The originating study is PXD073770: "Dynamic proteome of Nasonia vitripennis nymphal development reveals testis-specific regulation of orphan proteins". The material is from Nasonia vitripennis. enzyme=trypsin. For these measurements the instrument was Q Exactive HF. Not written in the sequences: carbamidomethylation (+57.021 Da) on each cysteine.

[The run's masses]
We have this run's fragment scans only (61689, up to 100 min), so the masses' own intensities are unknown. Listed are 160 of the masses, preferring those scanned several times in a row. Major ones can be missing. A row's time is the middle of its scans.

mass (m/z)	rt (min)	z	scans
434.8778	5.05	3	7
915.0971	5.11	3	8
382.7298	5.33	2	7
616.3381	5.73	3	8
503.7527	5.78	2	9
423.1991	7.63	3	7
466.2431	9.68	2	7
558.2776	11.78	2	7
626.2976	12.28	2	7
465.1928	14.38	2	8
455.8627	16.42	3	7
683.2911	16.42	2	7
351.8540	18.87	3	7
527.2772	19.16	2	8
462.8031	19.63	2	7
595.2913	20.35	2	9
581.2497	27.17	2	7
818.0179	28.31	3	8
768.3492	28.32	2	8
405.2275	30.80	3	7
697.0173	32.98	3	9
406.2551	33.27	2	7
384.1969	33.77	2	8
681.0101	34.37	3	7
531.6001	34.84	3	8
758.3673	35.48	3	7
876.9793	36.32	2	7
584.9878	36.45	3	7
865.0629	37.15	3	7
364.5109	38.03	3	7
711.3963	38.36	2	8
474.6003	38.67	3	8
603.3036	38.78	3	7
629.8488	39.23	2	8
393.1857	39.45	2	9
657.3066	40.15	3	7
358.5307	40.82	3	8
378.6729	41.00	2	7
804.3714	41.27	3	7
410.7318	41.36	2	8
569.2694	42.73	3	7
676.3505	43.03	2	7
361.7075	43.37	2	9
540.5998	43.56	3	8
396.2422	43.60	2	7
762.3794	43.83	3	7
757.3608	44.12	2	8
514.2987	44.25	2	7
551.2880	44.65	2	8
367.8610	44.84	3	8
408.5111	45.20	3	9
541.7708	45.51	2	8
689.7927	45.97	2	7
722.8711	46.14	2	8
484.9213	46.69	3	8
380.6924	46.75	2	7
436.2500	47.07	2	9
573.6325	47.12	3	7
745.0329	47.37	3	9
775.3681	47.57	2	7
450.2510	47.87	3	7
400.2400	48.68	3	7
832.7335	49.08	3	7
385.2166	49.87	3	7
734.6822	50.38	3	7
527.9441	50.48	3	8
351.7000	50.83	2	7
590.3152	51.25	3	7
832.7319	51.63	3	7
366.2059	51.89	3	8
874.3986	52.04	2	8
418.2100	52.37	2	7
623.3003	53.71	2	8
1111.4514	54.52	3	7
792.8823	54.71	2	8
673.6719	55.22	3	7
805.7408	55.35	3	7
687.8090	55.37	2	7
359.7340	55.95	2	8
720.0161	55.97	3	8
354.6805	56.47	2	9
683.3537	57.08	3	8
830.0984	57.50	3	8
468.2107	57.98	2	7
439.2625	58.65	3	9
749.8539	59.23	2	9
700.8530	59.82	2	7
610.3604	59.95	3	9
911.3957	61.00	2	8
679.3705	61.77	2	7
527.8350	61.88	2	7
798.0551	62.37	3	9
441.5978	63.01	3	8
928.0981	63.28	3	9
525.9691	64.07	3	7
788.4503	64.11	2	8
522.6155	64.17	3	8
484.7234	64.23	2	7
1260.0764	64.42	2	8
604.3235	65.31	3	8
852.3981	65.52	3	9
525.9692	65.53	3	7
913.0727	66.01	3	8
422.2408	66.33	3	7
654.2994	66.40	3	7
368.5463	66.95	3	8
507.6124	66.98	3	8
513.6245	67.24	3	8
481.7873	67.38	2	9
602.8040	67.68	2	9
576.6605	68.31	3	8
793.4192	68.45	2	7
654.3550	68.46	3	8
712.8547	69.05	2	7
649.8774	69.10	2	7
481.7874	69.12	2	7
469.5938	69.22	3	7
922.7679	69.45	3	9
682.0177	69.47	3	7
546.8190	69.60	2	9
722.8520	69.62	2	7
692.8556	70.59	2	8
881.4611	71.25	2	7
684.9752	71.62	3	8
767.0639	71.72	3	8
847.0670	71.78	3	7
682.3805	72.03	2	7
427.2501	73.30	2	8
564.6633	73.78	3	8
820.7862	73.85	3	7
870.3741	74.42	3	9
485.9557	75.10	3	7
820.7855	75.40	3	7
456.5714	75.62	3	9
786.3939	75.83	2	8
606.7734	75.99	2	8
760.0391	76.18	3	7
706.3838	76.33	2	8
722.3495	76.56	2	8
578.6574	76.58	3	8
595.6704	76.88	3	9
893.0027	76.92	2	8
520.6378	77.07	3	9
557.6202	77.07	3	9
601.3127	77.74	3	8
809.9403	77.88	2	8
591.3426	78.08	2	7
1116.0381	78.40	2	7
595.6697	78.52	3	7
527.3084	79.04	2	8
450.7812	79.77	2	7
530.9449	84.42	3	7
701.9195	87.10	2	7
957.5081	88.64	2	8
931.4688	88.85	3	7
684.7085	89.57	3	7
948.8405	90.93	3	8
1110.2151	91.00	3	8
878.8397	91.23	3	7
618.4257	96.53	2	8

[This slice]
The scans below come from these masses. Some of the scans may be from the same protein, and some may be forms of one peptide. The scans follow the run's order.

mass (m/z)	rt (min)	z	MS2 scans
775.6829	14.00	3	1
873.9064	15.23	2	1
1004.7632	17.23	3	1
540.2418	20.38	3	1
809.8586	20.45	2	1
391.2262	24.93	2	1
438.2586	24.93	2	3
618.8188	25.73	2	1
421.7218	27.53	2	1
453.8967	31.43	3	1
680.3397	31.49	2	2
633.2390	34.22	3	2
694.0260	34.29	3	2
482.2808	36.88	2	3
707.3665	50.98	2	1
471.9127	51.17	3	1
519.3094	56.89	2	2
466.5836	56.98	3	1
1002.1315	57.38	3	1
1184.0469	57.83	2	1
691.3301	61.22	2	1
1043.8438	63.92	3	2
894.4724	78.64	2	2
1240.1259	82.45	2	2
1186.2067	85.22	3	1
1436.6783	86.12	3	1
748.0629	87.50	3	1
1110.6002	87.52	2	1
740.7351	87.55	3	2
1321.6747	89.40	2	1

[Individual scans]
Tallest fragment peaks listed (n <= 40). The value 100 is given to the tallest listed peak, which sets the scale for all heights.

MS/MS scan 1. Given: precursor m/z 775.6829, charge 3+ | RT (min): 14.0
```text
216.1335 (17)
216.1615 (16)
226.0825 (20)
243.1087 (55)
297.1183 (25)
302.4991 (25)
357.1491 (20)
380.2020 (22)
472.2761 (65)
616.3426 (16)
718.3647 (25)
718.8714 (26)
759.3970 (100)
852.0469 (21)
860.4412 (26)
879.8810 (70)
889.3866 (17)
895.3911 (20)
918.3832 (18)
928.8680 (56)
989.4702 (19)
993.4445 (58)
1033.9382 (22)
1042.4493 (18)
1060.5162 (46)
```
Call: SKEGDEASEETTAETPDANKSK via the M+1 peak (confidence 0.60)
Protein: Hsp90 co-chaperone Cdc37 (A0A7M7QWB7), if the peptide is right
Peak labels: b2 (216.1335), y7 2+ (380.2020), y7 (759.3970), y8 (860.4412), y10 (1060.5162)

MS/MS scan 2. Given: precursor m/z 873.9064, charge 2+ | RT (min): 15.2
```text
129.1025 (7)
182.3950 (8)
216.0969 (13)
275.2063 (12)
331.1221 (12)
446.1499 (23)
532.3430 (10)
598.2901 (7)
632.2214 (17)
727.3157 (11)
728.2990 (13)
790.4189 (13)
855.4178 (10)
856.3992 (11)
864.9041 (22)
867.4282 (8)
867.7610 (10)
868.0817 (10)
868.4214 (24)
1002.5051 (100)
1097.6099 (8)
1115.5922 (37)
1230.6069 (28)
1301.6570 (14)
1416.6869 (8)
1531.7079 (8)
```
Call: TNDDADLPDEEKEKK (confidence 0.99)
Protein: Hsp90 co-chaperone Cdc37 (A0A7M7QWB7)
Peak labels: y1-H2O (129.1025), b2 (216.0969), y2 (275.2063), b3 (331.1221), b4 (446.1499), y4 (532.3430), b6 (632.2214), b13-NH3 2+ (728.2990), y6 (790.4189), parent-H2O 2+ (864.9041), y8 (1002.5051), y9 (1115.5922), y10 (1230.6069), y11 (1301.6570), y12 (1416.6869), y13 (1531.7079)

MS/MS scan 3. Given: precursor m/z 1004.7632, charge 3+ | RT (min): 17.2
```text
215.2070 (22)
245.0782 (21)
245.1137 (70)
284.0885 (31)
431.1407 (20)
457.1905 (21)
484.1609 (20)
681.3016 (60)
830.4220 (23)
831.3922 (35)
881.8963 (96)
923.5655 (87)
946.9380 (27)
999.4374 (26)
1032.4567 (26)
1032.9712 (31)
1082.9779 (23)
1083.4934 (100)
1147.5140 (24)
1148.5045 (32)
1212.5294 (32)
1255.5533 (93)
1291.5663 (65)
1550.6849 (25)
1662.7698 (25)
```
Call: EGDEASEETTAETPDANKSKENDEASEK via the M+1 peak (confidence 0.90)
Protein: Hsp90 co-chaperone Cdc37 (A0A7M7QWB7)
Peak labels: int(DE) (245.0782), b3-H2O (284.0885), b4 (431.1407), b5-H2O (484.1609), y12-NH3 2+ (681.3016), y15 2+ (831.3922), y16 2+ (881.8963), y19 2+ (1032.4567), y20 2+ (1082.9779), y21 2+ (1147.5140), y23 2+ (1255.5533)

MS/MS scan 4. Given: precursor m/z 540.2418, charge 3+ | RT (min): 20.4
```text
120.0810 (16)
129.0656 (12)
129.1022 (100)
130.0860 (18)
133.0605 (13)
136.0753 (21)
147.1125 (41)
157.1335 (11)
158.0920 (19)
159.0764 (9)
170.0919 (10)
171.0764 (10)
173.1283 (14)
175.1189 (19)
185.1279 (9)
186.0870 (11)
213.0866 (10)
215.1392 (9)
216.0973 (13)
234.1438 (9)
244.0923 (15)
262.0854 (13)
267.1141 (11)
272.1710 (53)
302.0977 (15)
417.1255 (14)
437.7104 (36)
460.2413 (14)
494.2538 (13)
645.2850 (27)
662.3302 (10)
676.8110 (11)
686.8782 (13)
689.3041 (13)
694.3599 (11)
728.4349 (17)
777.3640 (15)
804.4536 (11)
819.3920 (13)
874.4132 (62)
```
Compared with scan 2, this peptide measures about 128.09 Da lighter. Shared peaks include that scan's b2. Shifted by that mass: scan 2's y2 to 147.1125 (y1 here), y6 to 662.3302 (y5 here), y8 to 874.4132 (y7 here).
Call: TNDDADLPDEEKEK (confidence 0.90)
Protein: Hsp90 co-chaperone Cdc37 (A0A7M7QWB7)
Peak labels: y1-H2O (129.1022), y1-NH3 (130.0860), y1 (147.1125), b2 (216.0973), int(DDA) (302.0977), int(DDAD) (417.1255), y7 2+ (437.7104), y8 2+ (494.2538), y5 (662.3302), y6 (777.3640), y7 (874.4132)

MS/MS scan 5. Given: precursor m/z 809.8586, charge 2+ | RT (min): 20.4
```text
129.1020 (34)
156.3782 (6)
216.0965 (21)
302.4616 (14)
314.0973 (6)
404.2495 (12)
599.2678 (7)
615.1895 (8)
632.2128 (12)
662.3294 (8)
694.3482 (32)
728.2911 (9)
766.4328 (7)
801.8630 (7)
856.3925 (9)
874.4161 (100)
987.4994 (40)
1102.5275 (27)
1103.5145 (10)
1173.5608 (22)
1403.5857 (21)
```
The same neutral mass as scan 4, in a different charge state and at about the same time. Recurring here: scan 4's b2, y5 and y7.
Call: TNDDADLPDEEKEK (confidence 0.99)
Protein: Hsp90 co-chaperone Cdc37 (A0A7M7QWB7)
Peak labels: y1-H2O (129.1020), b2 (216.0965), b3-NH3 (314.0973), y3 (404.2495), int(PDEEK) (599.2678), b6-NH3 (615.1895), b6 (632.2128), y5 (662.3294), b13-NH3 2+ (728.2911), y7-H2O (856.3925), y7 (874.4161), y8 (987.4994), y9 (1102.5275), y10 (1173.5608)

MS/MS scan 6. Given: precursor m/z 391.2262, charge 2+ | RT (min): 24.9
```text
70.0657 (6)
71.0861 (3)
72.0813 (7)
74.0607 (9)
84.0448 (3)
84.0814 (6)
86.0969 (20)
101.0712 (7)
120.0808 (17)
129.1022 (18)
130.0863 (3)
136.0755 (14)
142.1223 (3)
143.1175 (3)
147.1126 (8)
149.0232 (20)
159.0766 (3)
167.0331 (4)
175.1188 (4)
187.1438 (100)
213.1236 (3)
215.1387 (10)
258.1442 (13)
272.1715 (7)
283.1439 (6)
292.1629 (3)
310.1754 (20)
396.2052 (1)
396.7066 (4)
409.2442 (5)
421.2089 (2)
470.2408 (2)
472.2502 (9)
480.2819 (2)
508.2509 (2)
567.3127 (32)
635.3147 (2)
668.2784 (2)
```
Call: TISAVYK (confidence 0.99)
Protein: Annexin (100113566, A0A7M7QYY0)
Peak labels: imm(V) (72.0813), a1 (74.0607), imm(K-NH3) (84.0814), imm(L/I) (86.0969), y1-H2O (129.1022), y1-NH3 (130.0863), imm(Y) (136.0755), y1 (147.1126), int(SA) (159.0766), a2 (187.1438), b2 (215.1387), int(SAV) (258.1442), y2-H2O (292.1629), y2 (310.1754), y3 (409.2442), int(SAVY) (421.2089), y4 (480.2819), y5 (567.3127)

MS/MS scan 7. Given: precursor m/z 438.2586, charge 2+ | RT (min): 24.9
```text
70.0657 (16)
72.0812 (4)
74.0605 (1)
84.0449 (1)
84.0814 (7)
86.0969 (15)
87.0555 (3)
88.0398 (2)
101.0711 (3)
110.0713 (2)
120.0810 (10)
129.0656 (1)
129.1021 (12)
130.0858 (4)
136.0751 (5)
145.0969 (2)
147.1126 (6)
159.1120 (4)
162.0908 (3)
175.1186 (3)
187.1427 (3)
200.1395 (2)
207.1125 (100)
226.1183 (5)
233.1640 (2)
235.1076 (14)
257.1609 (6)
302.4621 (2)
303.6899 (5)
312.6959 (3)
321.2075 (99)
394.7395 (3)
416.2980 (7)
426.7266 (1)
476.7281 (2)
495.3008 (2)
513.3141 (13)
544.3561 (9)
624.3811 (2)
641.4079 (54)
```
Call: SFPQLRK (confidence 0.99)
Protein: Annexin (100113566, A0A7M7QYY0)
Peak labels: imm(P) (70.0657), imm(Q-NH3) (84.0449), imm(K-NH3) (84.0814), imm(L/I) (86.0969), imm(Q) (101.0711), imm(F) (120.0810), y1-H2O (129.1021), y1-NH3 (130.0858), y1 (147.1126), a2 (207.1125), int(PQ) (226.1183), b2 (235.1076), y5-NH3 2+ (312.6959), y5 2+ (321.2075), y6 2+ (394.7395), y3 (416.2980), int(PQLR) (495.3008), y4 (544.3561), y5-NH3 (624.3811), y5 (641.4079)

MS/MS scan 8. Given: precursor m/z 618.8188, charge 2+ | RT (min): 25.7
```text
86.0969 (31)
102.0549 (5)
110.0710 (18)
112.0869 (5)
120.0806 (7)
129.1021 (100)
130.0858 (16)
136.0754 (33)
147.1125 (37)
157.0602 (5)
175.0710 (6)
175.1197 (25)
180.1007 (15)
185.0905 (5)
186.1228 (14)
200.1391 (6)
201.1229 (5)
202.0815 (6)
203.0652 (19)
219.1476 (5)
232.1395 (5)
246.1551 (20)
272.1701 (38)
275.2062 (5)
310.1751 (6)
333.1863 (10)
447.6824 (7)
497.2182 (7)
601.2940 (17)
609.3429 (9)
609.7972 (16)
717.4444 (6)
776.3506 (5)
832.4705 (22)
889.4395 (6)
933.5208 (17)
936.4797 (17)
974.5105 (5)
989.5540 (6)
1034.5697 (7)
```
Call: SDTTDLDTLKK (confidence 0.99)
Protein: Hsp90 co-chaperone Cdc37 (A0A7M7QWB7)
Peak labels: imm(L/I) (86.0969), y1-H2O (129.1021), y1-NH3 (130.0858), y1 (147.1125), a2 (175.0710), b2 (203.0652), y2 (275.2062), y6 (717.4444), y7 (832.4705), y8 (933.5208), y9 (1034.5697)

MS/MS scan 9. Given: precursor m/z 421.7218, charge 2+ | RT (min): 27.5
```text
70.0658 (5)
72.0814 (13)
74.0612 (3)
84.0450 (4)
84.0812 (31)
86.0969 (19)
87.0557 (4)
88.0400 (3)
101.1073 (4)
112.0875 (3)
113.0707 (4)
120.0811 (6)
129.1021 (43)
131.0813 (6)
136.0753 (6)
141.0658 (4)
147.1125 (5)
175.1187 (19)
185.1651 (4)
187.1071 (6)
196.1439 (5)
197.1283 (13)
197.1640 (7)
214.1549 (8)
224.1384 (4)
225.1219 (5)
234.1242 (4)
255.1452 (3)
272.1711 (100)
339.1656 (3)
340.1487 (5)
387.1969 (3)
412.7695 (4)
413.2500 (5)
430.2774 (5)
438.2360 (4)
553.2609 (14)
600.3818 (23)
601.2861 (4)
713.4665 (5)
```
Call: QLDVDPR (confidence 0.99)
Protein: Hsp90 co-chaperone Cdc37 (A0A7M7QWB7)
Peak labels: imm(P) (70.0658), imm(V) (72.0814), imm(Q-NH3) (84.0450), imm(L/I) (86.0969), imm(D) (88.0400), imm(R-NH3) (112.0875), y1 (175.1187), a2 (214.1549), b2-H2O (224.1384), b2-NH3 (225.1219), y2-NH3 (255.1452), y2 (272.1711), b3-H2O (339.1656), b3-NH3 (340.1487), y3 (387.1969), b4-H2O (438.2360), b5-H2O (553.2609), y5 (601.2861)

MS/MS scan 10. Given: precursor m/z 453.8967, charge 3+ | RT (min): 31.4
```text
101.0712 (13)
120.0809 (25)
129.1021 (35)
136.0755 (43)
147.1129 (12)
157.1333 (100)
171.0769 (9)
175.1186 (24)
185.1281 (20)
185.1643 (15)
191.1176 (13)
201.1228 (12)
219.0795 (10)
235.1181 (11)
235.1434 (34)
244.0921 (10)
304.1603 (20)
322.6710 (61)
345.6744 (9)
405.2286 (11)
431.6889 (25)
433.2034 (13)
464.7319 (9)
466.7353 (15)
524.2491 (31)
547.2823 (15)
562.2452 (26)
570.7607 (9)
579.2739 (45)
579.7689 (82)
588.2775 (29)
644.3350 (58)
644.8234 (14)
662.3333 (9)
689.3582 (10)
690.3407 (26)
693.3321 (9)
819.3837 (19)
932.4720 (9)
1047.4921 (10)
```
Call: ALQDLEKEEER (confidence 0.99)
Protein: Hsp90 co-chaperone Cdc37 (A0A7M7QWB7)
Peak labels: imm(Q) (101.0712), a2 (157.1333), y1 (175.1186), b2 (185.1281), int(QD) (244.0921), y2 (304.1603), y5 2+ (345.6744), y3 (433.2034), y7 2+ (466.7353), y8 2+ (524.2491), y4 (562.2452), y9-H2O 2+ (579.2739), y9-NH3 2+ (579.7689), y9 2+ (588.2775), y10 2+ (644.8234), y5 (690.3407), y6 (819.3837), y7 (932.4720), y8 (1047.4921)

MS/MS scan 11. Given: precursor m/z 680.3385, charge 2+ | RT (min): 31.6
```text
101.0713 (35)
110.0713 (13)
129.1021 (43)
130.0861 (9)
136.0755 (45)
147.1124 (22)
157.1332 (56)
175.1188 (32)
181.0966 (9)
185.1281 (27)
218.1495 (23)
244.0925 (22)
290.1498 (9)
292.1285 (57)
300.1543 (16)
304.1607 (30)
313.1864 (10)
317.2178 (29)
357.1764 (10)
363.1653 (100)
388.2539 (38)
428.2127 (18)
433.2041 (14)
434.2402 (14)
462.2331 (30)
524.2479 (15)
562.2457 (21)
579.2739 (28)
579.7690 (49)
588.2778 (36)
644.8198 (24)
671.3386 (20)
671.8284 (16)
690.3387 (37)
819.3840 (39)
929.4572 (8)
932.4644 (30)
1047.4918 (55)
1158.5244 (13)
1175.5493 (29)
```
Same neutral mass as scan 10, in a different charge state and at about the same time. The peaks in common include that scan's y4, y5, y6, y7, y8, y8 2+, y9 2+ and y10 2+.
Call: ALQDLEKEEER (confidence 0.99)
Protein: Hsp90 co-chaperone Cdc37 (A0A7M7QWB7)
Peak labels: imm(Q) (101.0713), a2 (157.1332), y1 (175.1188), b2 (185.1281), int(QD) (244.0925), y2 (304.1607), b3 (313.1864), int(LQD) (357.1764), b4 (428.2127), y3 (433.2041), y8 2+ (524.2479), y4 (562.2457), y9-H2O 2+ (579.2739), y9-NH3 2+ (579.7690), y9 2+ (588.2778), y10 2+ (644.8198), parent-H2O 2+ (671.3386), parent-NH3 2+ (671.8284), y5 (690.3387), y6 (819.3840), y7 (932.4644), y8 (1047.4918), y9-NH3 (1158.5244), y9 (1175.5493)

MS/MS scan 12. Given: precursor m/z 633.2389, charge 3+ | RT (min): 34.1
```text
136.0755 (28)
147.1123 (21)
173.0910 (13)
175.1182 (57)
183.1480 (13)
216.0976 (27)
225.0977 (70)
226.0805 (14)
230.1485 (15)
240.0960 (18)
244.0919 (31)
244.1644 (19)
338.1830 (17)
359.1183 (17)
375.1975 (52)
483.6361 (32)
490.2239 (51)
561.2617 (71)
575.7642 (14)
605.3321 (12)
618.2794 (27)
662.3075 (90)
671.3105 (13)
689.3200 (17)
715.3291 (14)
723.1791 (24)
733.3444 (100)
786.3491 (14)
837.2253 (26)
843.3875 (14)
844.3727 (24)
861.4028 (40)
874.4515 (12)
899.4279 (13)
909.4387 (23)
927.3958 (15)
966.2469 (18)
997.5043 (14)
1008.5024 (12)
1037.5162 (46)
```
Call: NEDPDVNEAQATADAER, carrying an iron(III) ion in place of three protons (+52.911 Da) at an undetermined site (confidence 0.90)
Protein: Annexin (100113566, A0A7M7QYY0)
Peak labels: int(AT) (173.0910), y1 (175.1182), a2 (216.0976), b2-H2O (226.0805), b2 (244.0919), b3 (359.1183), y3 (375.1975), y4 (490.2239), y5 (561.2617), y6 (662.3075), y7-H2O (715.3291), b6 (723.1791), y7 (733.3444), b7 (837.2253), y8-H2O (843.3875), y8-NH3 (844.3727), y8 (861.4028)

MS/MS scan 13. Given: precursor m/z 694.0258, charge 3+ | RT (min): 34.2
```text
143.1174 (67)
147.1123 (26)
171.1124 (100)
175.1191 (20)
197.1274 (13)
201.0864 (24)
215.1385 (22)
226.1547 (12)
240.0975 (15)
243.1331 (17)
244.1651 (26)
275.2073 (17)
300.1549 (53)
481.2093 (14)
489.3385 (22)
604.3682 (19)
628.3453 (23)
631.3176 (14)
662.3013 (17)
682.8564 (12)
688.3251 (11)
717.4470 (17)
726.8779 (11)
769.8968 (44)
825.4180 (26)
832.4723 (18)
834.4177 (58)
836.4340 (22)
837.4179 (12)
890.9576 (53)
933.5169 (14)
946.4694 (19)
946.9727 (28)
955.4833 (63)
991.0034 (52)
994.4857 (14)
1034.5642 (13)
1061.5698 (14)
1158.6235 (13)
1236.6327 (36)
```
Relative to scan 8, the neutral mass is about 843.43 Da heavier. Recurring here: that scan's y1, y2, y6, y7, y8 and y9.
Call: VAELESSKSDTTDLDTLKK (confidence 0.99)
Protein: Hsp90 co-chaperone Cdc37 (A0A7M7QWB7)
Peak labels: a2 (143.1174), y1 (147.1123), b2 (171.1124), int(TL-H2O) (197.1274), int(AE) (201.0864), int(TL) (215.1385), int(EL) (243.1331), y2 (275.2073), b3 (300.1549), y4 (489.3385), y5 (604.3682), y12 2+ (682.8564), y6 (717.4470), y14 2+ (769.8968), y15-H2O 2+ (825.4180), y7 (832.4723), y15 2+ (834.4177), y16 2+ (890.9576), y8 (933.5169), y17-H2O 2+ (946.4694), y17-NH3 2+ (946.9727), y17 2+ (955.4833), y18 2+ (991.0034), y9 (1034.5642), y11 (1236.6327)

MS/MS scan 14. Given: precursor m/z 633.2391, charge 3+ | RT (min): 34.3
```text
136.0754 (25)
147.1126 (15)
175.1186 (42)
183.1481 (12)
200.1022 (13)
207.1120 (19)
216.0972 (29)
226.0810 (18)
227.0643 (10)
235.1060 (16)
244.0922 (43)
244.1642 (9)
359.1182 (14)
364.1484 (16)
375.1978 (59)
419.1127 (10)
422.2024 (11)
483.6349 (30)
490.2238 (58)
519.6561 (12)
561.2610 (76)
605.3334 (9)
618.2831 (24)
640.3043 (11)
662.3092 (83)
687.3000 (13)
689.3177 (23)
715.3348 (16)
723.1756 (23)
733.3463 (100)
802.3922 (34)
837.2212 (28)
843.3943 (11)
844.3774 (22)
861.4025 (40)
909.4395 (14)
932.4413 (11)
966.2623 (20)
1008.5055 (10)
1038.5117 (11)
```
Same precursor as scan 12 and at about the same time. The peaks in common include scan 12's b7, y1, y3, y4, y5, y6, y7 and y8.
Call: NEDPDVNEAQATADAER and an iron(III) ion in place of three protons (+52.911 Da), position not fixed by the fragments (confidence 0.90)
Protein: Annexin (100113566, A0A7M7QYY0)
Peak labels: y1 (175.1186), int(AQ) (200.1022), a2 (216.0972), b2-H2O (226.0810), b2-NH3 (227.0643), b2 (244.0922), b3 (359.1182), y3 (375.1978), y8-H2O 2+ (422.2024), y4 (490.2238), y5 (561.2610), y6 (662.3092), y7-H2O (715.3348), b6 (723.1756), y7 (733.3463), b7 (837.2212), y8-H2O (843.3943), y8-NH3 (844.3774), y8 (861.4025), y9 (932.4413), b8 (966.2623)

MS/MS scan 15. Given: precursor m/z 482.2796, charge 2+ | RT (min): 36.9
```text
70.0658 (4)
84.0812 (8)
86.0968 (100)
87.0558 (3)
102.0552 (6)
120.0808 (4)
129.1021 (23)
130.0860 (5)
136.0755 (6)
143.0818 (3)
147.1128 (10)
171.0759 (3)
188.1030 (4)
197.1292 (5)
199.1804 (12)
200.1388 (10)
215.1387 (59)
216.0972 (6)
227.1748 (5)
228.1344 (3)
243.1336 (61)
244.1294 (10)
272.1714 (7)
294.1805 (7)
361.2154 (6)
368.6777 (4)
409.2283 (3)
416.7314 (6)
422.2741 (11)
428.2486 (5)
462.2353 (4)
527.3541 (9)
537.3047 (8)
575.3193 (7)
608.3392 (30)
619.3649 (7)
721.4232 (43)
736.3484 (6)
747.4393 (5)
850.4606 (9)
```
Call: LEIADKFK (confidence 0.99)
Protein: Annexin (100113566, A0A7M7QYY0)
Peak labels: imm(K-NH3) (84.0812), imm(L/I) (86.0968), imm(E) (102.0552), imm(F) (120.0808), y1-H2O (129.1021), y1-NH3 (130.0860), y1 (147.1128), a2 (215.1387), b2 (243.1336), int(DK) (244.1294), y2 (294.1805), y6 2+ (361.2154), b7 2+ (409.2283), y7-H2O 2+ (416.7314), y3 (422.2741), int(IADK) (428.2486), int(ADKF) (462.2353), y4 (537.3047), y5 (608.3392), y6 (721.4232), y7 (850.4606)

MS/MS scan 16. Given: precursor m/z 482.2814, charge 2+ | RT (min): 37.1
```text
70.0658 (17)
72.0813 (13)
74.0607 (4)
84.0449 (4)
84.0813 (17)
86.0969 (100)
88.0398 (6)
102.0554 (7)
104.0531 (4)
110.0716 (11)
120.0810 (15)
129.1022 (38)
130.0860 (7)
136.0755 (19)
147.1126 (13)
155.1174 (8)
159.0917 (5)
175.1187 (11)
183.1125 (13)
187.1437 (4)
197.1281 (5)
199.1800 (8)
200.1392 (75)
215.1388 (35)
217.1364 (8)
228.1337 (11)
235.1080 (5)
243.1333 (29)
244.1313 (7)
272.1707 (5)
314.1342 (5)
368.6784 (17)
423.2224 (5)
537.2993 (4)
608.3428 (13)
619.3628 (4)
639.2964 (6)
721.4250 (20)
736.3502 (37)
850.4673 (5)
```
Same precursor as scan 15 and at about the same time. Recurring here: that scan's b2, y1, y4, y5, y6 and y7.
Call: LEIADKFK (confidence 0.99)
Protein: Annexin (100113566, A0A7M7QYY0)
Peak labels: imm(E-H2O) (84.0449), imm(K-NH3) (84.0813), imm(L/I) (86.0969), imm(D) (88.0398), imm(E) (102.0554), imm(F) (120.0810), y1-H2O (129.1022), y1-NH3 (130.0860), y1 (147.1126), a2 (215.1388), b2 (243.1333), y4 (537.2993), y5 (608.3428), y6 (721.4250), y7 (850.4673)

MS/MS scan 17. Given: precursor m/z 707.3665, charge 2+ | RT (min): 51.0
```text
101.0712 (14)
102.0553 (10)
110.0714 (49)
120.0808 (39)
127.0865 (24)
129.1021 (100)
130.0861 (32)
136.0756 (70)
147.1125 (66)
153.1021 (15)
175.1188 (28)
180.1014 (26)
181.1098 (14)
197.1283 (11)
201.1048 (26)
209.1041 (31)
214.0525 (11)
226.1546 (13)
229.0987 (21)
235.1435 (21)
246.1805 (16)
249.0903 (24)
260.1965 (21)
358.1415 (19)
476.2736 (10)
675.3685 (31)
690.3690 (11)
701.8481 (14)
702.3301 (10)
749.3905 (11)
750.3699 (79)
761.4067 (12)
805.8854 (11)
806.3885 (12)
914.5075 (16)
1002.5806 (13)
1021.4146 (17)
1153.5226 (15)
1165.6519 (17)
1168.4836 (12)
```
Call: TM[+15.9949]YGKDLISELK (confidence 0.90)
Protein: Annexin (100113566, A0A7M7QYY0)
Peak labels: imm(E) (102.0553), y1-H2O (129.1021), y1-NH3 (130.0861), imm(Y) (136.0756), y1 (147.1125), b2 (249.0903), y2 (260.1965), y4 (476.2736), parent-CH4SO 2+ (675.3685), y9 (1002.5806), y10 (1165.6519)

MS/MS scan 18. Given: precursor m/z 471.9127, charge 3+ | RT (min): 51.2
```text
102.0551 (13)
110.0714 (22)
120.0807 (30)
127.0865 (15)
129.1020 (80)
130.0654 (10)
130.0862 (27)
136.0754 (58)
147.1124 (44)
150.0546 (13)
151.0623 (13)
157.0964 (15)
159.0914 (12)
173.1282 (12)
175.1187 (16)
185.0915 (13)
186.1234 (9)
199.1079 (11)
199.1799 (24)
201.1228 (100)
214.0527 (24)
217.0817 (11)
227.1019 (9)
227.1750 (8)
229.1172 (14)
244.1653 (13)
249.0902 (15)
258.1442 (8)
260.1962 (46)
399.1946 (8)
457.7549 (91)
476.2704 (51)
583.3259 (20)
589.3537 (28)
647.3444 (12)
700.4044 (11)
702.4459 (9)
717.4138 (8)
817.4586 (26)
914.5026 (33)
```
Same neutral mass as scan 17, in a different charge state and at about the same time. Shared peaks include that scan's b2, y1, y2 and y4.
Call: TM[+15.9949]YGKDLISELK (confidence 0.99)
Protein: Annexin (100113566, A0A7M7QYY0)
Peak labels: imm(E) (102.0551), y1-H2O (129.1020), y1-NH3 (130.0862), imm(Y) (136.0754), y1 (147.1124), b2-CH4SO (185.0915), b2 (249.0902), y2 (260.1962), y4 (476.2704), y10 2+ (583.3259), y5 (589.3537), y7 (817.4586)

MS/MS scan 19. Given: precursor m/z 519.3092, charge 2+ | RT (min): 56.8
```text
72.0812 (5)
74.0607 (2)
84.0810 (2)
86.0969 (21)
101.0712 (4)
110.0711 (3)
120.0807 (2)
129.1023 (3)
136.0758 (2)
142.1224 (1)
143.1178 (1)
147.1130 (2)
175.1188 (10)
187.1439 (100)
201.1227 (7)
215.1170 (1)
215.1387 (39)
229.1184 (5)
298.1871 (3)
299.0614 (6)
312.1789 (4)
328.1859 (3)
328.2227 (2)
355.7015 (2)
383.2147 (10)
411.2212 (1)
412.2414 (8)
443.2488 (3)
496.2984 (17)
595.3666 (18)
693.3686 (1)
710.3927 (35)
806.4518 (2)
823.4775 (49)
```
Call: TIIDVLAHR (confidence 0.99)
Protein: Annexin (100113566, A0A7M7QYY0)
Peak labels: imm(V) (72.0812), a1 (74.0607), imm(L/I) (86.0969), imm(H) (110.0711), y1 (175.1188), a2 (187.1439), int(ID-CO) (201.1227), b2 (215.1387), int(ID) (229.1184), y5 2+ (298.1871), y2 (312.1789), int(IDV) (328.1859), b3 (328.2227), y6 2+ (355.7015), y3 (383.2147), y7 2+ (412.2414), b4 (443.2488), y4 (496.2984), y5 (595.3666), y6-NH3 (693.3686), y6 (710.3927), y7-NH3 (806.4518), y7 (823.4775)

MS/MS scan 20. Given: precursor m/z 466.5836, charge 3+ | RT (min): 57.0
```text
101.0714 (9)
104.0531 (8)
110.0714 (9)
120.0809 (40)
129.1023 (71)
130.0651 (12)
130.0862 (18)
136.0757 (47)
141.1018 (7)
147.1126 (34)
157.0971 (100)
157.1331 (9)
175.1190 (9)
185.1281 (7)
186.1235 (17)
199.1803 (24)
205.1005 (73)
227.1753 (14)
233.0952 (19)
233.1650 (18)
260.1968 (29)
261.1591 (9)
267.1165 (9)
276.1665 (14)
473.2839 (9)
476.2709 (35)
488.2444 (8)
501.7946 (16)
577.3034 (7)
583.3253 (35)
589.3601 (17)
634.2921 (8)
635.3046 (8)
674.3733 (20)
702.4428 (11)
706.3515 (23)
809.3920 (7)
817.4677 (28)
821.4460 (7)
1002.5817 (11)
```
Against scan 18, this peptide measures about 15.99 Da lighter. Recurring here: that scan's y1, y2, y4, y5, y7 and y10 2+.
Call: TMYGKDLISELK (confidence 0.99)
Protein: Annexin (100113566, A0A7M7QYY0)
Peak labels: imm(M) (104.0531), y1-H2O (129.1023), y1-NH3 (130.0862), imm(Y) (136.0757), y1 (147.1126), int(GK) (186.1235), int(LI-CO) (199.1803), a2 (205.1005), int(LI) (227.1753), b2 (233.0952), y2 (260.1968), y8 2+ (473.2839), y4 (476.2709), y9 2+ (501.7946), y10 2+ (583.3253), y5 (589.3601), y6 (702.4428), b7 (809.3920), y7 (817.4677), y9 (1002.5817)

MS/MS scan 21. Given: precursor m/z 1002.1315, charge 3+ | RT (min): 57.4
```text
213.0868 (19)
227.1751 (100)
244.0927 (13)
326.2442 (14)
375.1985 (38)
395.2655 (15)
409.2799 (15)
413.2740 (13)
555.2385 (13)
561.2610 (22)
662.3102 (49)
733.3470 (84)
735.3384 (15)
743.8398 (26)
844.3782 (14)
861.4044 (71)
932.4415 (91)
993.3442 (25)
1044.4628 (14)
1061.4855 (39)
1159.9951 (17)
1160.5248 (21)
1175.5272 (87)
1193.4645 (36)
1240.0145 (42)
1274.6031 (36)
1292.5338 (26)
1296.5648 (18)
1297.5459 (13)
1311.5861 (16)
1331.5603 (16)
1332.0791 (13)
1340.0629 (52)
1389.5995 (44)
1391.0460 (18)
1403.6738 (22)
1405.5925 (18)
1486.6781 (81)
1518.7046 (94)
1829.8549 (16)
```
Compared with scan 14, this peptide measures about 1106.68 Da heavier. Shared peaks include that scan's y3, y5, y6, y7, y8 and y9. Moved by the same mass: scan 14's b6 to 1829.8549 (b16 here).
Call: LLVSLCCASRNEDPDVNEAQATADAER (confidence 0.99)
Protein: Annexin (100113566, A0A7M7QYY0)
Peak labels: int(DP) (213.0868), b2 (227.1751), int(NE) (244.0927), b3 (326.2442), y3 (375.1985), b4-H2O (395.2655), b4 (413.2740), int(PDVNE) (555.2385), y5 (561.2610), y6 (662.3102), y7 (733.3470), y14 2+ (743.8398), y8-NH3 (844.3782), y8 (861.4044), y9 (932.4415), y19 2+ (1044.4628), y10 (1061.4855), y21 2+ (1159.9951), y11 (1175.5272), y22 2+ (1240.0145), y12 (1274.6031), y23 2+ (1296.5648), y24-NH3 2+ (1331.5603), y24 2+ (1340.0629), b12 (1403.6738), y14 (1486.6781), b13 (1518.7046), b16 (1829.8549)

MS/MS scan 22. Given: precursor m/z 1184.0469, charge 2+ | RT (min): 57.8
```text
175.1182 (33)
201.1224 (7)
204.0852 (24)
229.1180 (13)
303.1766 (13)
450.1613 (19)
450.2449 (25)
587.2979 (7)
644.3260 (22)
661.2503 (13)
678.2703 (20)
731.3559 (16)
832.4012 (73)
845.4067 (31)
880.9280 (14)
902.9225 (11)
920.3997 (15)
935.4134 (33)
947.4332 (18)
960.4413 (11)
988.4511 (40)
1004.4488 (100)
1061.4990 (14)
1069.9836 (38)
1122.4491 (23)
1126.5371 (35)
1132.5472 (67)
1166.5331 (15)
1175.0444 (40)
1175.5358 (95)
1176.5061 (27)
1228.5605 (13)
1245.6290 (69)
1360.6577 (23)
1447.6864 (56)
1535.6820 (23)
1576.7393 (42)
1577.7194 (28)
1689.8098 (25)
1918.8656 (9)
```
Call: DLYGNDLESDIKGDTSGHFQR (confidence 0.99)
Protein: Annexin (100113566, A0A7M7QYY0)
Peak labels: y1 (175.1182), a2 (201.1224), b2 (229.1180), y2 (303.1766), int(YGND) (450.1613), y3 (450.2449), y4 (587.2979), y5 (644.3260), b6-NH3 (661.2503), b6 (678.2703), y6 (731.3559), y7 (832.4012), y15 2+ (845.4067), y16 2+ (902.9225), b8 (920.3997), y8 (947.4332), y18 2+ (988.4511), y9 (1004.4488), y19 2+ (1069.9836), b10 (1122.4491), y20 2+ (1126.5371), y10 (1132.5472), parent-H2O 2+ (1175.0444), parent-NH3 2+ (1175.5358), y11 (1245.6290), y12 (1360.6577), y13 (1447.6864), b14 (1535.6820), y14 (1576.7393), y15 (1689.8098), y17 (1918.8656)

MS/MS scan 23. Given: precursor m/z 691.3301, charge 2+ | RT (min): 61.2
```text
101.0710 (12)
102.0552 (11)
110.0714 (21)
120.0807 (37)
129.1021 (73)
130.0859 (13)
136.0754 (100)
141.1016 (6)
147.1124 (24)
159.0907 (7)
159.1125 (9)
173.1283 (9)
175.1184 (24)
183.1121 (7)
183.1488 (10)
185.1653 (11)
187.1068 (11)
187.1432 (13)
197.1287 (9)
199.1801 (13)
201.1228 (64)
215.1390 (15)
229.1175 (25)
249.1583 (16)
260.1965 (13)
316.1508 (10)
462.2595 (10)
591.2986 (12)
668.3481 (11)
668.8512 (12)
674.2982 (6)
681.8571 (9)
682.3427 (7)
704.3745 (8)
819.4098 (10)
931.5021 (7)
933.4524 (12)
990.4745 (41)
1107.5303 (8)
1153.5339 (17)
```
Compared with scan 22, the neutral mass is about 985.43 Da lighter. The peaks in common include scan 22's b2. Moved by the same mass: scan 22's y10 to 147.1124 (y1 here), y11 to 260.1965 (y2 here), y13 to 462.2595 (y4 here), y14 to 591.2986 (y5 here), y15 to 704.3745 (y6 here).
Call: DLYGNDLESDIK (confidence 0.99)
Protein: Annexin (100113566, A0A7M7QYY0)
Peak labels: imm(E) (102.0552), y1-H2O (129.1021), y1-NH3 (130.0859), imm(Y) (136.0754), y1 (147.1124), a2 (201.1228), b2 (229.1175), y2 (260.1965), int(SDI) (316.1508), y4 (462.2595), y5 (591.2986), y6 (704.3745), y7 (819.4098), y8 (933.4524), y9 (990.4745), y10 (1153.5339)

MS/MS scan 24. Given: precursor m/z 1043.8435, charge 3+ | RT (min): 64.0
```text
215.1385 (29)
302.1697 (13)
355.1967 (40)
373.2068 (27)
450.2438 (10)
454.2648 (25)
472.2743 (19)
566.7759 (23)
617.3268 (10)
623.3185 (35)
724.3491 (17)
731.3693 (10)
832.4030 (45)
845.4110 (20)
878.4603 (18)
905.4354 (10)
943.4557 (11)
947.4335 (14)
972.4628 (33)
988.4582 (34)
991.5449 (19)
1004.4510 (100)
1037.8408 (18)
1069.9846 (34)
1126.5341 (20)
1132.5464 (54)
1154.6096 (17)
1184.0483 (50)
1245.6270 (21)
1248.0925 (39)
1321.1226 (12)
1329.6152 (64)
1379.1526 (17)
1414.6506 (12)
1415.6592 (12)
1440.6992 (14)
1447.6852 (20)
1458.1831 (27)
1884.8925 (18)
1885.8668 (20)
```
Compared with scan 22, the neutral mass is about 762.43 Da heavier. Shared peaks include that scan's y9, y10, y11, y13, y15 2+, y18 2+, y19 2+ and y20 2+. Moved by the same mass: that scan's b2 to 991.5449 (b9 here), b6 to 1440.6992 (b13 here), b10 to 1884.8925 (b17 here).
Call: TISAVYKDLYGNDLESDIKGDTSGHFQR (confidence 0.99)
Protein: Annexin (100113566, A0A7M7QYY0)
Peak labels: b2 (215.1385), b3 (302.1697), b4-H2O (355.1967), b4 (373.2068), y3 (450.2438), b5-H2O (454.2648), b5 (472.2743), y10 2+ (566.7759), b6-H2O (617.3268), y11 2+ (623.3185), y13 2+ (724.3491), y7 (832.4030), y15 2+ (845.4110), b8 (878.4603), y25 3+ (943.4557), y8 (947.4335), y26 3+ (972.4628), y18 2+ (988.4582), b9 (991.5449), y9 (1004.4510), parent-H2O 3+ (1037.8408), y19 2+ (1069.9846), y20 2+ (1126.5341), y10 (1132.5464), b10 (1154.6096), y21 2+ (1184.0483), y11 (1245.6270), y22 2+ (1248.0925), y23-NH3 2+ (1321.1226), y23 2+ (1329.6152), y24 2+ (1379.1526), b13 (1440.6992), y13 (1447.6852), y26 2+ (1458.1831), b17 (1884.8925)

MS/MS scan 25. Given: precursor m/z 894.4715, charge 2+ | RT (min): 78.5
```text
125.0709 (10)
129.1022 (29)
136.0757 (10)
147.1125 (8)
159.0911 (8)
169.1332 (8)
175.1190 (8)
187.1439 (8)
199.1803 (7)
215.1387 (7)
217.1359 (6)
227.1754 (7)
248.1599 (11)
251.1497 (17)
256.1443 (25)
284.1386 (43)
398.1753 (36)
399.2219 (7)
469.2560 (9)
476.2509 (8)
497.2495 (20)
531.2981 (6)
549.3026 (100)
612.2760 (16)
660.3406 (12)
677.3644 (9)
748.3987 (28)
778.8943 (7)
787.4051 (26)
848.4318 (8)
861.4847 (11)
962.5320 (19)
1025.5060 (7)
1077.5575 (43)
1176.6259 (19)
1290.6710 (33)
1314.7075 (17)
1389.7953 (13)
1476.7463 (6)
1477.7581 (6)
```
Call: LTPWNVDTIAQPGFTK (confidence 0.99)
Protein: Hsp90 co-chaperone Cdc37 (A0A7M7QWB7)
Peak labels: y1-H2O (129.1022), y1 (147.1125), imm(W) (159.0911), a2 (187.1439), b2 (215.1387), y2 (248.1599), int(PW-CO) (256.1443), int(PW) (284.1386), int(PWNV) (497.2495), y5-H2O (531.2981), y5 (549.3026), int(PWNVD) (612.2760), y6-NH3 (660.3406), y6 (677.3644), y7 (748.3987), y14-NH3 2+ (778.8943), y14 2+ (787.4051), y8 (861.4847), y9 (962.5320), y10 (1077.5575), y11 (1176.6259), y12 (1290.6710), y13 (1476.7463), y13 M+1 (1477.7581)

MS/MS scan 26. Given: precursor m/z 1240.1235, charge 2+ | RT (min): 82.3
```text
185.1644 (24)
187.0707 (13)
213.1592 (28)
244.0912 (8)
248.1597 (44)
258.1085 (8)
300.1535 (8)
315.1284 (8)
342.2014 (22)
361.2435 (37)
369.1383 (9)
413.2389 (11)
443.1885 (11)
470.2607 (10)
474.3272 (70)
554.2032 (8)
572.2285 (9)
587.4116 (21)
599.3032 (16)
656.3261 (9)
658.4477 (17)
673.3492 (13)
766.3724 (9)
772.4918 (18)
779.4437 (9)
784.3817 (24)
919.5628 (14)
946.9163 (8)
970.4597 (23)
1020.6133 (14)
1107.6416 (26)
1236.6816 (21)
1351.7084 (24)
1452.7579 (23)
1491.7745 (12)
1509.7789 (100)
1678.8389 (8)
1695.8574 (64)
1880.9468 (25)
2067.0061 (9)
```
Call: LVEAGEGQWGTDESTFNAILITK (confidence 0.99)
Protein: Annexin (100113566, A0A7M7QYY0)
Peak labels: a2 (185.1644), int(GE) (187.0707), b2 (213.1592), int(GEG) (244.0912), y2 (248.1597), int(EAG) (258.1085), int(VEA) (300.1535), int(EGQ) (315.1284), b3 (342.2014), y3 (361.2435), b4 (413.2389), b5 (470.2607), y4 (474.3272), y5 (587.4116), b6 (599.3032), b7 (656.3261), y6 (658.4477), b8-H2O (766.3724), y7 (772.4918), b8 (784.3817), y8 (919.5628), b9 (970.4597), y9 (1020.6133), y10 (1107.6416), y11 (1236.6816), y12 (1351.7084), y13 (1452.7579), y14-H2O (1491.7745), y14 (1509.7789), y15-NH3 (1678.8389), y15 (1695.8574), y17 (1880.9468), y19 (2067.0061)

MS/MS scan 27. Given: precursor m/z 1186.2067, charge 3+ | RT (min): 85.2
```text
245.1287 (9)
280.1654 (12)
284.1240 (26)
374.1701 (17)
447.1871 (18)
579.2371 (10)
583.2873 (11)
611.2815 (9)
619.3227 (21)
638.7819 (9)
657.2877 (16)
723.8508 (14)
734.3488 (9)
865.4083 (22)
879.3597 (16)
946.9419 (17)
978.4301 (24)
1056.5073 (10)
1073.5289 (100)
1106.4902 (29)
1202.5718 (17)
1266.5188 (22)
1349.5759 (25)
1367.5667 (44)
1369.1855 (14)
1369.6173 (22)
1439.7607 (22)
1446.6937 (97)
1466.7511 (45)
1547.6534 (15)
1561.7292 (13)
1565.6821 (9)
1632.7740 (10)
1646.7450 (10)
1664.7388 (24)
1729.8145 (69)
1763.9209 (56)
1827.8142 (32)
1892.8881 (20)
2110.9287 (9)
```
Call: [+42.0106]-SASQYYHVQCTPTVYPADPFEPELDAEMLR (confidence 0.99)
Protein: Annexin (100113566, A0A7M7QYY0)
Peak labels: int(PF) (245.1287), int(PAD) (284.1240), int(PFE) (374.1701), int(YPAD) (447.1871), b5 (579.2371), y5 (619.3227), int(PADPFE) (657.2877), y12 2+ (723.8508), y6 (734.3488), y15 2+ (865.4083), b7 (879.3597), y16 2+ (946.9419), b8 (978.4301), y9-NH3 (1056.5073), y9 (1073.5289), b9 (1106.4902), y10 (1202.5718), b10 (1266.5188), b11 (1367.5667), y12 (1446.6937), b13-H2O (1547.6534), y13 (1561.7292), b13 (1565.6821), y14 (1632.7740), b14-H2O (1646.7450), b14 (1664.7388), y15 (1729.8145), b15 (1827.8142), y16 (1892.8881), b18 (2110.9287)

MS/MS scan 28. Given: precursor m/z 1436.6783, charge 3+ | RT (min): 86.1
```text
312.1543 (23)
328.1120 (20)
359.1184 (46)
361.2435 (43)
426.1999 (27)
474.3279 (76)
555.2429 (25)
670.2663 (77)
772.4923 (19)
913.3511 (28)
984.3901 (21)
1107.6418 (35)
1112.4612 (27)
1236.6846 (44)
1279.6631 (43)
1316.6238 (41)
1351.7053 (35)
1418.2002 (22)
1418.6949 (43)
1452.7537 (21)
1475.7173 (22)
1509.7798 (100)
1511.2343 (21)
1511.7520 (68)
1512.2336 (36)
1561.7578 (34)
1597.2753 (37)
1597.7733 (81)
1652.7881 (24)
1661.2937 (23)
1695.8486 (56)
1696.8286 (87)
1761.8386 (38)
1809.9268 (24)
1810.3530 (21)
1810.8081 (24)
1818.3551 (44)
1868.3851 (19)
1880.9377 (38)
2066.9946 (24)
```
Call: NEDPDVNEAQATADAERLVEAGEGQWGTDESTFNAILITK via the M+3 peak (confidence 0.99)
Protein: Annexin (100113566, A0A7M7QYY0)
Peak labels: int(PDV) (312.1543), int(DPD) (328.1120), b3 (359.1184), y3 (361.2435), int(PDVN) (426.1999), y4 (474.3279), int(PDVNE) (555.2429), b6 (670.2663), y7 (772.4923), b8 (913.3511), b9 (984.3901), y10 (1107.6418), b10 (1112.4612), y11 (1236.6846), y12 (1351.7053), y26 2+ (1418.2002), y26 2+ M+1 (1418.6949), y13 (1452.7537), y27 2+ (1475.7173), y14 (1509.7798), y28 2+ (1511.2343), y29 2+ (1561.7578), y30 2+ (1597.2753), y30 2+ M+1 (1597.7733), y31-NH3 2+ (1652.7881), y31 2+ (1661.2937), y15 (1695.8486), y32 2+ (1696.8286), y34 2+ (1818.3551), y17 (1880.9377), y19 (2066.9946)

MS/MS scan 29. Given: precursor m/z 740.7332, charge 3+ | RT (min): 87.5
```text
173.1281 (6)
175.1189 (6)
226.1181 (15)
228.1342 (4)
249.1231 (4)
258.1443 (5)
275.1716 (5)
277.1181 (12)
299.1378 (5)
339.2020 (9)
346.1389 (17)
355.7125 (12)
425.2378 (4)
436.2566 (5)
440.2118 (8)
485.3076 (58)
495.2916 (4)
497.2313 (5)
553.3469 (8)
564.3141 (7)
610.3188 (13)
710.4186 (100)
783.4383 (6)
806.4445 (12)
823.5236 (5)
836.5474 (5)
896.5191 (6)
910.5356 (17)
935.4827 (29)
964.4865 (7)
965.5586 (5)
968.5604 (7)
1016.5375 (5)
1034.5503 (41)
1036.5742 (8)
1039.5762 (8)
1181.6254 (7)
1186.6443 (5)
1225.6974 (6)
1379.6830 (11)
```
Call: LGPGGLDPVEVFESLPQPLQK (confidence 0.99)
Protein: Hsp90 co-chaperone Cdc37 (A0A7M7QWB7)
Peak labels: int(PQ) (226.1181), int(GGL) (228.1342), int(FE-CO) (249.1231), y2-NH3 (258.1443), y2 (275.1716), int(FE) (277.1181), int(LPQ) (339.2020), y6 2+ (355.7125), int(LDPV) (425.2378), int(LPQP) (436.2566), int(PGGLD) (440.2118), y4 (485.3076), b6 (495.2916), int(PQPLQ) (564.3141), b7 (610.3188), y6 (710.4186), b9 (806.4445), y8 (910.5356), b10 (935.4827), b11-H2O (1016.5375), b11 (1034.5503), y9 (1039.5762), b12 (1181.6254), y10 (1186.6443), b14-H2O (1379.6830)

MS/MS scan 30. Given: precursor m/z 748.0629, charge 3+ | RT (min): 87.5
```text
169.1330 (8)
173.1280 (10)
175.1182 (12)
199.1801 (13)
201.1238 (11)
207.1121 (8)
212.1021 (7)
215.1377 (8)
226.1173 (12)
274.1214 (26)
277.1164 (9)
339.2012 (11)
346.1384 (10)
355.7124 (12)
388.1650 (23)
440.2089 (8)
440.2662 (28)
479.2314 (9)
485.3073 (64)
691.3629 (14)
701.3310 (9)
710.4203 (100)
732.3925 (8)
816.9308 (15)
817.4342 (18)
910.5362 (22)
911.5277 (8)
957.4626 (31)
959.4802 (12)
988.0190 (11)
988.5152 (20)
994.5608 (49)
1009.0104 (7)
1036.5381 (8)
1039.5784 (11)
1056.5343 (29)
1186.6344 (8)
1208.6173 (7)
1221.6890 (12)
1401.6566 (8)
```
Call: LGPGGLDPVEVFESLPQPLQK + a sodium ion in place of a proton (+21.982 Da) (site open) (confidence 0.40)
Protein: Hsp90 co-chaperone Cdc37 (A0A7M7QWB7), if the peptide is right
Peak labels: int(SL-CO) (173.1280), int(SL) (201.1238), int(GPG) (212.1021), int(PQ) (226.1173), int(FE) (277.1164), int(LPQ) (339.2012), y6 2+ (355.7124), y4 (485.3073), y19 3+ (691.3629), y6 (710.4203), y8 (910.5362), b10 (957.4626), y18 2+ (988.0190), y18 2+ M+1 (988.5152), y19 2+ (1036.5381), y9 (1039.5784), b11 (1056.5343), b14-H2O (1401.6566)

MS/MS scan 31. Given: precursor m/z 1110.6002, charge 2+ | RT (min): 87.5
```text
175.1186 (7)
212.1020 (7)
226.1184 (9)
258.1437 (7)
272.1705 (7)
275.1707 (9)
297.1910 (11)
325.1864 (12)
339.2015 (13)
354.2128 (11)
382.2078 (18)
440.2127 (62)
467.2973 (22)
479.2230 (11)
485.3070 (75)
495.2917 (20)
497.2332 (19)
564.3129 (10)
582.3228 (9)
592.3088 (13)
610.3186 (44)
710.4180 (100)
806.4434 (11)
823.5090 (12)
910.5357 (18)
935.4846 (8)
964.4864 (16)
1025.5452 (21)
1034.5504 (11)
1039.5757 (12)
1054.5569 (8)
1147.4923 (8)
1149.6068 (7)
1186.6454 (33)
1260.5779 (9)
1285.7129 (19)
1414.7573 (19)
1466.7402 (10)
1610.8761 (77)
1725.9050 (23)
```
Same neutral mass as scan 29, at another charge and at about the same time. Shared peaks include that scan's b10, b11, y2, y4, y6, y8, y9 and y10.
Call: LGPGGLDPVEVFESLPQPLQK (confidence 0.99)
Protein: Hsp90 co-chaperone Cdc37 (A0A7M7QWB7)
Peak labels: int(GPG) (212.1020), int(PQ) (226.1184), y2-NH3 (258.1437), y2 (275.1707), a4 (297.1910), b4 (325.1864), int(LPQ) (339.2015), a5 (354.2128), b5 (382.2078), int(PGGLD) (440.2127), y4-H2O (467.2973), y4 (485.3070), b6 (495.2917), int(PQPLQ) (564.3129), a7 (582.3228), b7-H2O (592.3088), b7 (610.3186), y6 (710.4180), b9 (806.4434), y7 (823.5090), y8 (910.5357), b10 (935.4846), y19 2+ (1025.5452), b11 (1034.5504), y9 (1039.5757), y10 (1186.6454), y11 (1285.7129), y12 (1414.7573), y14 (1610.8761), y15 (1725.9050)

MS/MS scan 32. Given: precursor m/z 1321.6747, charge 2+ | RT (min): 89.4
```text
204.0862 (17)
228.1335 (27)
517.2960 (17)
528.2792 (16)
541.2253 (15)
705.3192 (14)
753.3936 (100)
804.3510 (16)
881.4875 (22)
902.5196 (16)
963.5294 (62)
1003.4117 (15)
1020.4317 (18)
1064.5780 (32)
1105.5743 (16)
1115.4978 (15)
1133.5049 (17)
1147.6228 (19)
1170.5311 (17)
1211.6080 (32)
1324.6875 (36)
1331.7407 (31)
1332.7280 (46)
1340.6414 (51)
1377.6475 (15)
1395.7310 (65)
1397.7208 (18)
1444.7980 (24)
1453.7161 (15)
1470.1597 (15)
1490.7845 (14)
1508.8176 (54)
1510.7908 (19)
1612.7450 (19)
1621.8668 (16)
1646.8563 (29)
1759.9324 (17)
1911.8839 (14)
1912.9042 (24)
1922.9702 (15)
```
Call: SELGGNFEDAIIALM[+15.9949]TPLPQFYAK via the M+1 peak (confidence 0.90)
Protein: Annexin (100113566, A0A7M7QYY0)
Peak labels: int(LGG) (228.1335), y4 (528.2792), b6-NH3 (541.2253), b7 (705.3192), y6 (753.3936), y8 (963.5294), b10-NH3 (1003.4117), b10 (1020.4317), y9 (1064.5780), b11-H2O (1115.4978), b11 (1133.5049), y10 (1211.6080), y11 (1324.6875), y12-CH4SO (1331.7407), y12 (1395.7310), y13-H2O (1490.7845), y13 (1508.8176)

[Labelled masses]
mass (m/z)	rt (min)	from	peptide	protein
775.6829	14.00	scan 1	SKEGDEASEETTAETPDANKSK via the M+1 peak (uncertain)	Hsp90 co-chaperone Cdc37 (A0A7M7QWB7), if the peptide is right
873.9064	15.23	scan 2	TNDDADLPDEEKEKK	Hsp90 co-chaperone Cdc37 (A0A7M7QWB7)
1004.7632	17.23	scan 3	EGDEASEETTAETPDANKSKENDEASEK via the M+1 peak	Hsp90 co-chaperone Cdc37 (A0A7M7QWB7)
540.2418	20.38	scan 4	TNDDADLPDEEKEK	Hsp90 co-chaperone Cdc37 (A0A7M7QWB7)
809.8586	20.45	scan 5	TNDDADLPDEEKEK	Hsp90 co-chaperone Cdc37 (A0A7M7QWB7)
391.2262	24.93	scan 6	TISAVYK	Annexin (A0A7M7QYY0)
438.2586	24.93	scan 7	SFPQLRK	Annexin (A0A7M7QYY0)
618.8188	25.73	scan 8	SDTTDLDTLKK	Hsp90 co-chaperone Cdc37 (A0A7M7QWB7)
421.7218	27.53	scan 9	QLDVDPR	Hsp90 co-chaperone Cdc37 (A0A7M7QWB7)
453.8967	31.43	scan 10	ALQDLEKEEER	Hsp90 co-chaperone Cdc37 (A0A7M7QWB7)
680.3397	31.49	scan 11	ALQDLEKEEER	Hsp90 co-chaperone Cdc37 (A0A7M7QWB7)
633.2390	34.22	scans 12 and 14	NEDPDVNEAQATADAER with an iron(III) ion in place of three protons (+52.911 Da); the site is not settled	Annexin (A0A7M7QYY0)
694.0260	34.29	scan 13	VAELESSKSDTTDLDTLKK	Hsp90 co-chaperone Cdc37 (A0A7M7QWB7)
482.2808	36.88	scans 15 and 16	LEIADKFK	Annexin (A0A7M7QYY0)
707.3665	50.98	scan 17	TM[+15.9949]YGKDLISELK	Annexin (A0A7M7QYY0)
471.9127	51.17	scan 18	TM[+15.9949]YGKDLISELK	Annexin (A0A7M7QYY0)
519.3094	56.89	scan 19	TIIDVLAHR	Annexin (A0A7M7QYY0)
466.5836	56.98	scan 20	TMYGKDLISELK	Annexin (A0A7M7QYY0)
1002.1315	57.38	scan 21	LLVSLCCASRNEDPDVNEAQATADAER	Annexin (A0A7M7QYY0)
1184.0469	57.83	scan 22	DLYGNDLESDIKGDTSGHFQR	Annexin (A0A7M7QYY0)
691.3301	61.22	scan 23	DLYGNDLESDIK	Annexin (A0A7M7QYY0)
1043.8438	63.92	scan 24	TISAVYKDLYGNDLESDIKGDTSGHFQR	Annexin (A0A7M7QYY0)
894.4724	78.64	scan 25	LTPWNVDTIAQPGFTK	Hsp90 co-chaperone Cdc37 (A0A7M7QWB7)
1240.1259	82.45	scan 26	LVEAGEGQWGTDESTFNAILITK	Annexin (A0A7M7QYY0)
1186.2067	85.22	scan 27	[+42.0106]-SASQYYHVQCTPTVYPADPFEPELDAEMLR	Annexin (A0A7M7QYY0)
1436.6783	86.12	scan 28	NEDPDVNEAQATADAERLVEAGEGQWGTDESTFNAILITK via the M+3 peak	Annexin (A0A7M7QYY0)
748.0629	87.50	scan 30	LGPGGLDPVEVFESLPQPLQK plus a sodium ion in place of a proton (+21.982 Da), site not determined (only a guess)	Hsp90 co-chaperone Cdc37 (A0A7M7QWB7), if the peptide is right
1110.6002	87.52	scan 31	LGPGGLDPVEVFESLPQPLQK	Hsp90 co-chaperone Cdc37 (A0A7M7QWB7)
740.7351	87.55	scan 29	LGPGGLDPVEVFESLPQPLQK	Hsp90 co-chaperone Cdc37 (A0A7M7QWB7)
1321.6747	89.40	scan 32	SELGGNFEDAIIALM[+15.9949]TPLPQFYAK via the M+1 peak	Annexin (A0A7M7QYY0)

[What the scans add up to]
- Scans 2, 3, 4, 5, 8, 9, 10, 11, 13, 25, 29 and 31: 9 peptides of Hsp90 co-chaperone Cdc37 (A0A7M7QWB7). These scans cover residues 68-97, 111-126, 136-150, 228-234, 290-310 and 354-381 of its 390 residues. Scans 1 and 30 may belong here too.
- Scans 6, 7, 12, 14, 15, 16, 17, 18, 19, 20, 21, 22, 23, 24, 26, 27, 28 and 32: 14 peptides of Annexin (100113566, A0A7M7QYY0). These scans cover residues 2-31, 43-51, 57-100 and 130-214 of its 323 residues.